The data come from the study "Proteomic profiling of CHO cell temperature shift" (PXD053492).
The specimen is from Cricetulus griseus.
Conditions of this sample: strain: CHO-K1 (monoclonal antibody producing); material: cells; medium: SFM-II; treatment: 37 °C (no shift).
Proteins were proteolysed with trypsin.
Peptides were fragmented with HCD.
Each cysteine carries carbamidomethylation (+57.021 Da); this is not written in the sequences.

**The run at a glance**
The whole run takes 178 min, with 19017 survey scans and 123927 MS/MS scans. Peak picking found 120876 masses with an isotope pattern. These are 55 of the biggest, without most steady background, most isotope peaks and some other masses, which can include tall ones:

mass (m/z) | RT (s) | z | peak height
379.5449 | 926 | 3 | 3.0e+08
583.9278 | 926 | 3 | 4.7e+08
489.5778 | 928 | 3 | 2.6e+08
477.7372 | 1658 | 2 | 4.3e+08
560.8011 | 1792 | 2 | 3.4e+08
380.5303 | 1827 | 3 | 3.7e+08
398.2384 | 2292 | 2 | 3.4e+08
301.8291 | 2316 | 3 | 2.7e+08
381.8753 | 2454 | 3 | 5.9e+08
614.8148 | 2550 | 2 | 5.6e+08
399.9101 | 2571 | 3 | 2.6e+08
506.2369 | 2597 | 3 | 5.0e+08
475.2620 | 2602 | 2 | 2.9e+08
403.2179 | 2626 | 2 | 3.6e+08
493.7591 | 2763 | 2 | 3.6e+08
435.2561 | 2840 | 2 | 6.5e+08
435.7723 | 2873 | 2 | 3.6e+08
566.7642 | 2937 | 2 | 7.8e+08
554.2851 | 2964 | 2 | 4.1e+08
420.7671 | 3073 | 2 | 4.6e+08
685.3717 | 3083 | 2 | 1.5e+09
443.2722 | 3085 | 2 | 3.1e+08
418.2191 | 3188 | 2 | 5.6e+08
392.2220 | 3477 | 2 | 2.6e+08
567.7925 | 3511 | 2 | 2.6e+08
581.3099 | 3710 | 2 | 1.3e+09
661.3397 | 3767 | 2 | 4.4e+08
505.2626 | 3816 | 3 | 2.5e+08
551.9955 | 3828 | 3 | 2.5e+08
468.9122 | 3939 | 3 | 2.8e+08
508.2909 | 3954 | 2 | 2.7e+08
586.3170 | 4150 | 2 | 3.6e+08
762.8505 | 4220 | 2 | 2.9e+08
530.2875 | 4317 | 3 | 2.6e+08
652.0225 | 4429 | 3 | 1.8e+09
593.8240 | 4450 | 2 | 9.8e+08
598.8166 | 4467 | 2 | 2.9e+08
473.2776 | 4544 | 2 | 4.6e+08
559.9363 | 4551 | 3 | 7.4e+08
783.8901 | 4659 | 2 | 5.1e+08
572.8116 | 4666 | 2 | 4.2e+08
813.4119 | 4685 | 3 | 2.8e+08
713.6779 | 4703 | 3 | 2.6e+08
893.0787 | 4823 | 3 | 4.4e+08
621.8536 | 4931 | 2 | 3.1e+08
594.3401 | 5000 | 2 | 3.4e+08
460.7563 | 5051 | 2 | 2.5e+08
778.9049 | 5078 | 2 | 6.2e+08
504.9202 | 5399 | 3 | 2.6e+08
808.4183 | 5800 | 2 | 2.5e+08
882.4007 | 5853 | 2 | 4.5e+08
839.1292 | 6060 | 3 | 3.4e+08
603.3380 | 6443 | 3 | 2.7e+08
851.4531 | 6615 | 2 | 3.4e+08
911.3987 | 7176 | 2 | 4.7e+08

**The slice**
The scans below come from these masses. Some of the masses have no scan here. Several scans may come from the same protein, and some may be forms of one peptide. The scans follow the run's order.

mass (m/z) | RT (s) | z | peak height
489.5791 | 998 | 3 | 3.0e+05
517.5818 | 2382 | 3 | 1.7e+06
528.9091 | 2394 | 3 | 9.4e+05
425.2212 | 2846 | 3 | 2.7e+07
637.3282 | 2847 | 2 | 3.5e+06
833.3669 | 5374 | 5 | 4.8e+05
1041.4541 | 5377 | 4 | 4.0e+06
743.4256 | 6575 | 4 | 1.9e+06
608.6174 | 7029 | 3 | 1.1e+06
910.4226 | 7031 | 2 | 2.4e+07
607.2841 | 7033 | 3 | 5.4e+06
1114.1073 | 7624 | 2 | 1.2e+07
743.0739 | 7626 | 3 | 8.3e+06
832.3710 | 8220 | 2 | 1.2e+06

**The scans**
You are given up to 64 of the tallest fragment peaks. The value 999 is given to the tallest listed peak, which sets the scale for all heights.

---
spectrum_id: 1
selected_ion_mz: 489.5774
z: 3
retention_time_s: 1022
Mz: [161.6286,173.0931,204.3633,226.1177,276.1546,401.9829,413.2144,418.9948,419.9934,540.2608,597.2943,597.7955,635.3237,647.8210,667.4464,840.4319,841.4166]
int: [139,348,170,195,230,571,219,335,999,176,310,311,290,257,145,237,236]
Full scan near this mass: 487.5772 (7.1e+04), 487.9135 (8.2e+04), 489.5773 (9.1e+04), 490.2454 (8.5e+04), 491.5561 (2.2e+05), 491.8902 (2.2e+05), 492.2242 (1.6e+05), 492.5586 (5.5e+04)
Suggested sequence: TATPQQAQEVHEK
Probability: 90%
From: Triosephosphate isomerase (A0A8C2N272)
Ions assigned: 276.15 [y2+]; 413.21 [y3+]; 840.43 [y7+]; 597.29 [y10++]; 647.82 [y11++]; 173.09 [b2+]; 540.26 [y9-NH3++]; 597.80 [y10++ isotope]

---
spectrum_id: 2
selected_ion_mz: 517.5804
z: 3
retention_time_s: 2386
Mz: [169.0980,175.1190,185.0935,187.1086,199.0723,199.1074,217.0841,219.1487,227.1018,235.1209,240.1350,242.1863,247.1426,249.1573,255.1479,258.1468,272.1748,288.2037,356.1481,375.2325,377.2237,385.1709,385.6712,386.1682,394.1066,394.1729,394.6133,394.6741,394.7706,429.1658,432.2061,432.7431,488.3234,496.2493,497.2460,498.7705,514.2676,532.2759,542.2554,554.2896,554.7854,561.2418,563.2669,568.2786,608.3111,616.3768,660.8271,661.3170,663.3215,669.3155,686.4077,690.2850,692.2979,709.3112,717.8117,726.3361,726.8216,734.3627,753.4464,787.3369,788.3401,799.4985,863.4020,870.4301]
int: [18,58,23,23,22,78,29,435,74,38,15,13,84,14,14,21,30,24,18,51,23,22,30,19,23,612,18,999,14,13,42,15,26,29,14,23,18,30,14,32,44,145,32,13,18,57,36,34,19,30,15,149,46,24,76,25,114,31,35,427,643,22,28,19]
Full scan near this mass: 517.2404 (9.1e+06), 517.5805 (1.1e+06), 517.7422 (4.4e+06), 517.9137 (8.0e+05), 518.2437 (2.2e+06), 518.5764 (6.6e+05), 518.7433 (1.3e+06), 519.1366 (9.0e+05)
Suggested sequence: ETSELKEAMEQQK
Probability: 35%
Also possible: VDNDE[-18.0106]NEHQLSLR (20%); VDNDENE[-18.0106]HQLSLR (10%); VDND[-18.0106]ENEHQLSLR (5%); other (30%)
Ions assigned for the leading candidate: 532.28 [y4+]; 663.32 [y5+]; 734.36 [y6+]; 863.40 [y7+]; 432.21 [y7++]; 496.25 [y8++]; 660.83 [y11++]; 258.15 [y2-NH3+]; 514.27 [y4-H2O+]; 608.31 [y10-H2O++]; 429.17 [b4-H2O+]; 542.26 [b5-H2O+]; 870.43 [b8-H2O+]

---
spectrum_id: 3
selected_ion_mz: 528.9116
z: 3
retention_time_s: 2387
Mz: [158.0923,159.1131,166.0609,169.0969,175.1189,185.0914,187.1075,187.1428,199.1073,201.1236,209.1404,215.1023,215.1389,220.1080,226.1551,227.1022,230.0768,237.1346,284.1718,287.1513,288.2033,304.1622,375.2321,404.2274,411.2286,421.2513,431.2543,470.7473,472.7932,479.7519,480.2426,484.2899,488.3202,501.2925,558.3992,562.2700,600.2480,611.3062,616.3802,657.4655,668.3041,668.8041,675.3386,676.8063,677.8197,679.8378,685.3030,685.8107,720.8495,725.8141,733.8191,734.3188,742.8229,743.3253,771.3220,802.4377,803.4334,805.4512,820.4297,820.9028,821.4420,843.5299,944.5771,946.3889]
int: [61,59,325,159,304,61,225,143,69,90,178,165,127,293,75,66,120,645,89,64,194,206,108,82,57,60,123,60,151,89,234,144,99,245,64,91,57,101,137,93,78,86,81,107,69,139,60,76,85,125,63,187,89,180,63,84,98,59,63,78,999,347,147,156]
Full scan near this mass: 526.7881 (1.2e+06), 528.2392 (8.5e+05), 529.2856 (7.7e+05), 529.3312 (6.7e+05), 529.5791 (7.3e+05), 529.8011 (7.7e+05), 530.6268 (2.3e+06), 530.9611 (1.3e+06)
Suggested sequence: VDNDENEH[+15.9949]QLSLR
Probability: 70%
Also possible: other (30%)
From: Nucleophosmin (LOC100761791, A0A8C2LDB4), if the peptide is right
Ions assigned: 175.12 [y1+]; 288.20 [y2+]; 375.23 [y3+]; 488.32 [y4+]; 616.38 [y5+]; 685.81 [y11++]; 743.33 [y12++]; 215.10 [b2+]; 158.09 [y1-NH3+]; 562.27 [y9-H2O++]; 676.81 [y11-H2O++]; 734.32 [y12-H2O++]; 187.11 [a2+]

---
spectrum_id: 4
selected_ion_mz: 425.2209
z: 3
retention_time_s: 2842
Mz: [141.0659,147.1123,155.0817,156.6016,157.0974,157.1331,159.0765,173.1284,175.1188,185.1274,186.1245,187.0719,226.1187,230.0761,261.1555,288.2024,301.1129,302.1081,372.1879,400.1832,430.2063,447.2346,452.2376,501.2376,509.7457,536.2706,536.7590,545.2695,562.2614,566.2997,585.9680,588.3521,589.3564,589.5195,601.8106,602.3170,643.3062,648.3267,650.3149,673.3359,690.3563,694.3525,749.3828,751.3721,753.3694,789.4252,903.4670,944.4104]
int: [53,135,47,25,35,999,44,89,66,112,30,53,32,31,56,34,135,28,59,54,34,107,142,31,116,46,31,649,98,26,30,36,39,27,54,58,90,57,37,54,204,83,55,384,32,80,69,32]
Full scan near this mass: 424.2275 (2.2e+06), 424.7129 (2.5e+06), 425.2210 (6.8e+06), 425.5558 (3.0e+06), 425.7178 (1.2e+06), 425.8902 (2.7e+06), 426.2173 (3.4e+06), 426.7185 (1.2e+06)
Suggested sequence: AIADNVKDWNK
Probability: 99%
From: Triosephosphate isomerase (A0A8C2N272)
Ions assigned: 147.11 [y1+]; 261.16 [y2+]; 447.23 [y3+]; 562.26 [y4+]; 690.36 [y5+]; 789.43 [y6+]; 903.47 [y7+]; 452.24 [y7++]; 509.75 [y8++]; 545.27 [y9++]; 601.81 [y10++]; 185.13 [b2+]; 430.21 [y3-NH3+]; 673.34 [y5-NH3+]; 501.24 [y8-NH3++]; 536.76 [y9-NH3++]; 157.13 [a2+]; 159.08 [internal AD-CO]; 187.07 [internal AD]; 230.08 [internal DN]; 301.11 [internal ADN]; 400.18 [internal ADNV]; 602.32 [y10++ isotope]

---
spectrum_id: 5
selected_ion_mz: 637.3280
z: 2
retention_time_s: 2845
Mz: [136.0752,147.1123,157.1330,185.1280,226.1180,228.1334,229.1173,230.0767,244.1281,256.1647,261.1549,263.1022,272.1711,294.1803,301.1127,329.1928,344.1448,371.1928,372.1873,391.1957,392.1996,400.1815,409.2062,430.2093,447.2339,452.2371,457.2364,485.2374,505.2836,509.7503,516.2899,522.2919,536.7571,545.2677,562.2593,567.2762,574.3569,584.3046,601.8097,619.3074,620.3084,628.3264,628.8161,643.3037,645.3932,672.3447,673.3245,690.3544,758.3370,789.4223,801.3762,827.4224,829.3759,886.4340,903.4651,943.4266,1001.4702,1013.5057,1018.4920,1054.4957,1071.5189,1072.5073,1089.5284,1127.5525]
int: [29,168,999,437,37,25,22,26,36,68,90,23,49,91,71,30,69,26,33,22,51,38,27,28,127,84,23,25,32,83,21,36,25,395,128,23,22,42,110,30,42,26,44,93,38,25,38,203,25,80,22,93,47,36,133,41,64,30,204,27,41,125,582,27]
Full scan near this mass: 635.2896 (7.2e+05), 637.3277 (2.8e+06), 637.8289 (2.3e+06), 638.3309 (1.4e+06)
Same neutral mass as scan 4, at another charge and at about the same time. The peaks in common include scan 4's y4+, y5+, y6+, y7+, y7++, y8++, y9++ and y10++.
Suggested sequence: AIADNVKDWNK
Probability: 99%
From: Triosephosphate isomerase (A0A8C2N272)
Ions assigned: 147.11 [y1+]; 261.15 [y2+]; 447.23 [y3+]; 562.26 [y4+]; 690.35 [y5+]; 789.42 [y6+]; 903.47 [y7+]; 452.24 [y7++]; 1018.49 [y8+]; 509.75 [y8++]; 1089.53 [y9+]; 545.27 [y9++]; 601.81 [y10++]; 185.13 [b2+]; 256.16 [b3+]; 371.19 [b4+]; 485.24 [b5+]; 584.30 [b6+]; 827.42 [b8+]; 1013.51 [b9+]; 1127.55 [b10+]; 244.13 [y2-NH3+]; 430.21 [y3-NH3+]; 672.34 [y5-H2O+]; 673.32 [y5-NH3+]; 886.43 [y7-NH3+]; 1001.47 [y8-NH3+]; 1071.52 [y9-H2O+]; 1072.51 [y9-NH3+]; 536.76 [y9-NH3++]; 567.28 [b6-NH3+]; 157.13 [a2+]; 457.24 [a5+]; 628.33 [precursor-H2O++]; 628.82 [precursor-NH3++]; 230.08 [internal DN]; 301.11 [internal ADN]; 400.18 [internal ADNV]

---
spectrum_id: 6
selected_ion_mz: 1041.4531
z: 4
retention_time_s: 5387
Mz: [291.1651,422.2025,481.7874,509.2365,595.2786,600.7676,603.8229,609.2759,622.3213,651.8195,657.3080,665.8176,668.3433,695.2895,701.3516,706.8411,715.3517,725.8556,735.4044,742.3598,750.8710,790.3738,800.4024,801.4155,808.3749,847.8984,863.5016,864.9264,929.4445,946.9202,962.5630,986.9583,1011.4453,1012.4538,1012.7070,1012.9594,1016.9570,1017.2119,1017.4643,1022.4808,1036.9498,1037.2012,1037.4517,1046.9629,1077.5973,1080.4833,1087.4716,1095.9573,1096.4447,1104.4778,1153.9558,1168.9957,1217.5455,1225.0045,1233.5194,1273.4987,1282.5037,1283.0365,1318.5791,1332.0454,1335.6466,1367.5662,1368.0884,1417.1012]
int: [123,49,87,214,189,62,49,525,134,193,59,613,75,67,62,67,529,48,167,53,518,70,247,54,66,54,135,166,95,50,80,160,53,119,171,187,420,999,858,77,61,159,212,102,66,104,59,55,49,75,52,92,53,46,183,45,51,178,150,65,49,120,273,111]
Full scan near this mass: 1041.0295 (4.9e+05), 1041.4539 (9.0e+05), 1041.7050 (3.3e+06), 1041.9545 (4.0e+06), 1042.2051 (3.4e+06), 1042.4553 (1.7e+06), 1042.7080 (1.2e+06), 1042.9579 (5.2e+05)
Suggested sequence: CGSGPVHISGQHLVAVEEDAES[+79.9663]EDEDEEDVKLLSMSGK
Probability: 95%
From: Nucleophosmin (LOC100761791, A0A8C2LDB4)
Ions assigned: 291.17 [y3+]; 422.20 [y4+]; 509.24 [y5+]; 622.32 [y6+]; 735.40 [y7+]; 863.50 [y8+]; 962.56 [y9+]; 481.79 [y9++]; 1077.60 [y10+]; 603.82 [y11++]; 668.34 [y12++]; 725.86 [y13++]; 790.37 [y14++]; 847.90 [y15++]; 1095.96 [y19++]; 1282.50 [y22++]; 1332.05 [y23++]; 1367.57 [y24++]; 1417.10 [y25++]; 695.29 [b7+]; 808.37 [b8+]; 1080.48 [b11+]; 1217.55 [b12+]; 609.28 [b12++]; 665.82 [b13++]; 715.35 [b14++]; 750.87 [b15++]; 800.40 [b16++]; 864.93 [b17++]; 929.44 [b18++]; 986.96 [b19++]; 1022.48 [b20++]; 946.92 [y17-H3PO4++]; 1011.45 [y18-H3PO4++]; 1046.96 [y19-H3PO4++]; 1104.48 [y20-H3PO4++]; 1169.00 [y21-H3PO4++]; 1233.52 [y22-H3PO4++]; 1273.50 [y22-H2O++]; 1318.58 [y24-H3PO4++]; 600.77 [b12-NH3++]; 657.31 [b13-NH3++]; 706.84 [b14-NH3++]; 742.36 [b15-NH3++]; 1016.96 [precursor-H3PO4++++]; 1036.95 [precursor-H2O++++]; 1037.20 [precursor-NH3++++]; 1017.21 [precursor-H3PO4++++ isotope]; 1017.46 [precursor-H3PO4++++ 2nd isotope]; 1037.45 [precursor-NH3++++ isotope]

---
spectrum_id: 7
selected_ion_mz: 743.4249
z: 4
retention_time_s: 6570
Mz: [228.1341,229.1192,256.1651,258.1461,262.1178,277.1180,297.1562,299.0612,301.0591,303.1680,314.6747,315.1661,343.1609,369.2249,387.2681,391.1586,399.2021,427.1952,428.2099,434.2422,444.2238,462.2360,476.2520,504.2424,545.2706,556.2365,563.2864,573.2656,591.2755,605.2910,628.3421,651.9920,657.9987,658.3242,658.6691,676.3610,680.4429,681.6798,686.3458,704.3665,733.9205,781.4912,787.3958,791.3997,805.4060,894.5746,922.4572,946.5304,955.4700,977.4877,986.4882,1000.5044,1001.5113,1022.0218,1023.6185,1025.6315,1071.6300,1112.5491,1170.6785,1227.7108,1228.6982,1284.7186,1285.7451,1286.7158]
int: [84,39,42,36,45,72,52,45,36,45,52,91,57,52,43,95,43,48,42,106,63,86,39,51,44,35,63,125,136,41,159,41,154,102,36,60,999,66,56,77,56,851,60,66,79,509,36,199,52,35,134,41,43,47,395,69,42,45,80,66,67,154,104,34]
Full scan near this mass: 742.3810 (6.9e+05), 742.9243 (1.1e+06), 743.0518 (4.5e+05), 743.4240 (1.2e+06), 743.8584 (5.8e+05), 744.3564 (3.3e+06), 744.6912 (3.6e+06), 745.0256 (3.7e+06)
Suggested sequence: VTLATLKM[+15.9949]SVQPTVSLGGFEITPPVVLR selected as M+1
Probability: 85%
Also possible: other (15%)
From: Nucleophosmin (LOC100761791, A0A8C2LDB4)
Ions assigned: 387.27 [y3+]; 680.44 [y6+]; 781.49 [y7+]; 894.57 [y8+]; 1023.62 [y9+]; 1170.68 [y10+]; 1227.71 [y11+]; 1284.72 [y12+]; 733.92 [y14-H2O++]; 946.53 [y18-H2O++]; 228.13 [internal VQ]; 258.15 [internal SLG]; 262.12 [internal GGF]; 277.12 [internal FE]; 297.16 [internal SVQ-H2O]; 315.17 [internal SVQ]; 391.16 [internal GGFE]; 462.24 [internal KM[+15.9949]SV]; 476.25 [internal LKM[+15.9949]S]

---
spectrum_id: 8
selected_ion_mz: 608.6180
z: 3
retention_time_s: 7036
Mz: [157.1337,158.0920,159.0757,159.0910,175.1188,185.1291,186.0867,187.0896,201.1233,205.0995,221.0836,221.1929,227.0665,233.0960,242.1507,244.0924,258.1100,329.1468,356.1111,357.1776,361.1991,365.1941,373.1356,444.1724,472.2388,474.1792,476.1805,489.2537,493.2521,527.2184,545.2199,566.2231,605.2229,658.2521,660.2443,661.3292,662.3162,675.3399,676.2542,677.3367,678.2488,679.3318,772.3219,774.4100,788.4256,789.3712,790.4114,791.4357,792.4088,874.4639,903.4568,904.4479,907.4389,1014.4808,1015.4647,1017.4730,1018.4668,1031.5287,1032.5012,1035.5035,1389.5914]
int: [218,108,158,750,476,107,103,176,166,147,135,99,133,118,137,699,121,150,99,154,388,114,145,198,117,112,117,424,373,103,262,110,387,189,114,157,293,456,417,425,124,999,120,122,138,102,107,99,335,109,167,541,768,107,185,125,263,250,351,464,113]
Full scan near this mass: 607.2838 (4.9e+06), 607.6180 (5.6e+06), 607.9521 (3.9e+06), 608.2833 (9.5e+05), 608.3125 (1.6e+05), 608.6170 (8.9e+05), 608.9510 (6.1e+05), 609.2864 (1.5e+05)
Suggested sequence: MTDQEAIQDLW[+3.9949]QWR
Probability: 75%
Also possible: MTDQEAIQDLWQW[+3.9949]R (10%); other (15%)
Too few site-determining ions to place the modification firmly.
From: Nucleophosmin (LOC100761791, A0A8C2LDB4)
Ions assigned for the leading candidate: 175.12 [y1+]; 361.20 [y2+]; 489.25 [y3+]; 679.33 [y4+]; 792.41 [y5+]; 907.44 [y6+]; 1035.50 [y7+]; 233.10 [b2+]; 476.18 [b4+]; 605.22 [b5+]; 676.25 [b6+]; 158.09 [y1-NH3+]; 472.24 [y3-NH3+]; 662.32 [y4-NH3+]; 1017.47 [y7-H2O+]; 1018.47 [y7-NH3+]; 658.25 [b6-H2O+]; 772.32 [b7-NH3+]; 205.10 [a2+]; 157.13 [internal AI-CO]; 185.13 [internal AI]; 242.15 [internal IQ]; 244.09 [internal DQ]; 258.11 [internal QE]; 329.15 [internal QEA]; 357.18 [internal IQD]; 373.14 [internal DQE]; 444.17 [internal DQEA]; 474.18 [internal TDQE]; 159.09 [W immonium]

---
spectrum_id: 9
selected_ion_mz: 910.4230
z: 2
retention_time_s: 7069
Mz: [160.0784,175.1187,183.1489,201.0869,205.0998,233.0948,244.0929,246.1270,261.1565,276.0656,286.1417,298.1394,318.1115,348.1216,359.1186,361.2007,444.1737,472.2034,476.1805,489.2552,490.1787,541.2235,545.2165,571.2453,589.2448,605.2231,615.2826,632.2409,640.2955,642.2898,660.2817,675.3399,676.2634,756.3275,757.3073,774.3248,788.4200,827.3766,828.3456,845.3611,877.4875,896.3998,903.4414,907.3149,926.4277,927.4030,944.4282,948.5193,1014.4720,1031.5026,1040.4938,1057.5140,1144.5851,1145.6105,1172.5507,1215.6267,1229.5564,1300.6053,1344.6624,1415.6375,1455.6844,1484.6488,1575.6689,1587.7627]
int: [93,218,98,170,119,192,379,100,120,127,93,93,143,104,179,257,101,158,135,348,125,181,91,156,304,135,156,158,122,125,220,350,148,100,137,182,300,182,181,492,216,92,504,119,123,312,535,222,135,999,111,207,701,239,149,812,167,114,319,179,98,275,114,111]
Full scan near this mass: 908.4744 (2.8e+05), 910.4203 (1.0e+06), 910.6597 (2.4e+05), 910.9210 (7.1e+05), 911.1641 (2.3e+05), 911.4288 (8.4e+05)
Suggested sequence: MTDQEAIQDLWQWR
Probability: 99%
From: Nucleophosmin (LOC100761791, A0A8C2LDB4)
Ions assigned: 175.12 [y1+]; 361.20 [y2+]; 489.26 [y3+]; 675.34 [y4+]; 788.42 [y5+]; 903.44 [y6+]; 1031.50 [y7+]; 1144.59 [y8+]; 1215.63 [y9+]; 1344.66 [y10+]; 1587.76 [y12+]; 233.09 [b2+]; 348.12 [b3+]; 476.18 [b4+]; 605.22 [b5+]; 676.26 [b6+]; 1014.47 [y7-NH3+]; 1455.68 [y11-NH3+]; 205.10 [a2+]; 201.09 [internal EA]; 244.09 [internal DQ]; 444.17 [internal DQEA]

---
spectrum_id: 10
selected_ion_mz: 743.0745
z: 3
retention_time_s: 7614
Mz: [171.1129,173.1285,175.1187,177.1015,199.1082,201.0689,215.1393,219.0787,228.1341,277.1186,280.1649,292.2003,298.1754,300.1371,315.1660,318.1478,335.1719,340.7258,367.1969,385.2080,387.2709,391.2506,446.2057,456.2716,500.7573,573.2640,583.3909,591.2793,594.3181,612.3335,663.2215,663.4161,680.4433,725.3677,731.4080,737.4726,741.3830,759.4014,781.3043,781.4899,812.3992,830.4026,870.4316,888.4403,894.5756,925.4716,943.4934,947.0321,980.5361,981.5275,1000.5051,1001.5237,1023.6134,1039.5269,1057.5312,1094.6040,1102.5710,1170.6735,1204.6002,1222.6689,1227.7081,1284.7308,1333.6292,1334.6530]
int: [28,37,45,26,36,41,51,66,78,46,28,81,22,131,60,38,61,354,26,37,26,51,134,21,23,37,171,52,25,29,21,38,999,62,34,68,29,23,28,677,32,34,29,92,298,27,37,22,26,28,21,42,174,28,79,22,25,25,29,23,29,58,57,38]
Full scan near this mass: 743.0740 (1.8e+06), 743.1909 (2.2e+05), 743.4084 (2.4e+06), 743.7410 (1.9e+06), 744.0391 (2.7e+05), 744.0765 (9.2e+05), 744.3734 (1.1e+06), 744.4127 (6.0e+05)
Suggested sequence: MSVQPTVSLGGFEITPPVVLR
Probability: 99%
From: Nucleophosmin (LOC100761791, A0A8C2LDB4)
Ions assigned: 175.12 [y1+]; 387.27 [y3+]; 583.39 [y5+]; 292.20 [y5++]; 680.44 [y6+]; 340.73 [y6++]; 781.49 [y7+]; 391.25 [y7++]; 894.58 [y8+]; 1023.61 [y9+]; 1227.71 [y11+]; 1284.73 [y12+]; 219.08 [b2+]; 318.15 [b3+]; 446.21 [b4+]; 830.40 [b8+]; 943.49 [b9+]; 1000.51 [b10+]; 1057.53 [b11+]; 1204.60 [b12+]; 663.42 [y6-NH3+]; 947.03 [y18-NH3++]; 201.07 [b2-H2O+]; 300.14 [b3-H2O+]; 725.37 [b7-H2O+]; 812.40 [b8-H2O+]; 925.47 [b9-H2O+]; 1039.53 [b11-H2O+]; 171.11 [internal LG]; 199.11 [internal PT]; 215.14 [internal IT]; 228.13 [internal VQ]; 277.12 [internal FE]; 280.16 [internal PTV-H2O]; 298.18 [internal PTV]; 315.17 [internal SVQ]; 385.21 [internal PTVS]

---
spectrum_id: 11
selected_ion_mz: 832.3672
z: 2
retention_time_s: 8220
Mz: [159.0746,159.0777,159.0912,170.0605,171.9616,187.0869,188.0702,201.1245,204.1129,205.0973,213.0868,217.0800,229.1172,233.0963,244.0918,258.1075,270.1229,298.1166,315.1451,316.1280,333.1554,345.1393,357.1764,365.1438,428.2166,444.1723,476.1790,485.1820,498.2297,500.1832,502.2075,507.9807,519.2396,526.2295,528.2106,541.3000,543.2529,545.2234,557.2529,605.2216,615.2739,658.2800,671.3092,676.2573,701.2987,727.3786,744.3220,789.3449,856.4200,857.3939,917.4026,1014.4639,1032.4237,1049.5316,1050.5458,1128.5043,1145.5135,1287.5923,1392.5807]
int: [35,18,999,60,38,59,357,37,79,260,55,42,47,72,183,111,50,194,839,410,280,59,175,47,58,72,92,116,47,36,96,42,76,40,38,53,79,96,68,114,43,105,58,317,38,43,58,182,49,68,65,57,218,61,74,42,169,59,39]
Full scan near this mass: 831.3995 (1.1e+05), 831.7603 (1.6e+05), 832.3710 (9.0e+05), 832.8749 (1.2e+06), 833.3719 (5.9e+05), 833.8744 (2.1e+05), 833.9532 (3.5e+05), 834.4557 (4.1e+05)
Relative to scan 9, the neutral mass is about 156.11 Da lighter. Shared peaks include scan 9's b2+, b4+, b5+ and b6+. Moved by the same mass: that scan's y4+ to 519.24 (y3+ here).
Suggested sequence: MTDQEAIQDLWQW
Probability: 99%
From: Nucleophosmin (LOC100761791, A0A8C2LDB4)
Ions assigned: 205.10 [y1+]; 333.16 [y2+]; 519.24 [y3+]; 233.10 [b2+]; 476.18 [b4+]; 605.22 [b5+]; 676.26 [b6+]; 789.34 [b7+]; 917.40 [b8+]; 1032.42 [b9+]; 1145.51 [b10+]; 187.09 [y1-H2O+]; 315.15 [y2-H2O+]; 316.13 [y2-NH3+]; 502.21 [y3-NH3+]; 857.39 [y6-H2O+]; 1128.50 [b10-NH3+]; 201.12 [internal DL-CO]; 217.08 [internal TD]; 229.12 [internal DL]; 244.09 [internal DQ]; 258.11 [internal QE]; 345.14 [internal TDQ]; 357.18 [internal IQD]; 428.22 [internal AIQD]; 444.17 [internal DQEA]; 543.25 [internal QDLW]; 159.09 [W immonium]

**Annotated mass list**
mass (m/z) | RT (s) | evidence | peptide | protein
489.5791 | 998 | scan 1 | TATPQQAQEVHEK | Triosephosphate isomerase (A0A8C2N272)
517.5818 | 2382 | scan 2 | ETSELKEAMEQQK (only a guess) | -
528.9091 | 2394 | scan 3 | VDNDENEH[+15.9949]QLSLR (uncertain) | Nucleophosmin (A0A8C2LDB4), if the peptide is right
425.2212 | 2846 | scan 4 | AIADNVKDWNK | Triosephosphate isomerase (A0A8C2N272)
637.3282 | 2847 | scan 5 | AIADNVKDWNK | Triosephosphate isomerase (A0A8C2N272)
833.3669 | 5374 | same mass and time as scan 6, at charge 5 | CGSGPVHISGQHLVAVEEDAES[+79.9663]EDEDEEDVKLLSMSGK | Nucleophosmin (A0A8C2LDB4)
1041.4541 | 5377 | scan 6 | CGSGPVHISGQHLVAVEEDAES[+79.9663]EDEDEEDVKLLSMSGK | Nucleophosmin (A0A8C2LDB4)
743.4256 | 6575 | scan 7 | VTLATLKM[+15.9949]SVQPTVSLGGFEITPPVVLR selected as M+1 | Nucleophosmin (A0A8C2LDB4)
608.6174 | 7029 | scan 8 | MTDQEAIQDLW[+3.9949]QWR (site uncertain) | Nucleophosmin (A0A8C2LDB4)
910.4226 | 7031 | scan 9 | MTDQEAIQDLWQWR | Nucleophosmin (A0A8C2LDB4)
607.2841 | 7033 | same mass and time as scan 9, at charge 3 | MTDQEAIQDLWQWR | Nucleophosmin (A0A8C2LDB4)
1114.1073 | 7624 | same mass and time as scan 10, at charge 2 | MSVQPTVSLGGFEITPPVVLR | Nucleophosmin (A0A8C2LDB4)
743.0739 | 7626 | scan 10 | MSVQPTVSLGGFEITPPVVLR | Nucleophosmin (A0A8C2LDB4)
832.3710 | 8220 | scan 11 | MTDQEAIQDLWQW | Nucleophosmin (A0A8C2LDB4)

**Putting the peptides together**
- Scans 1, 4 and 5: 2 peptides of Triosephosphate isomerase (A0A8C2N272). These scans cover residues 187-197 and 213-225 of its 286 residues.
- Scans 6, 7, 8, 9, 10 and 11: 5 peptides of Nucleophosmin (LOC100761791, A0A8C2LDB4). These scans cover residues 74-101, 104-141 and 276-289 of its 292 residues. Scan 3 may belong here too.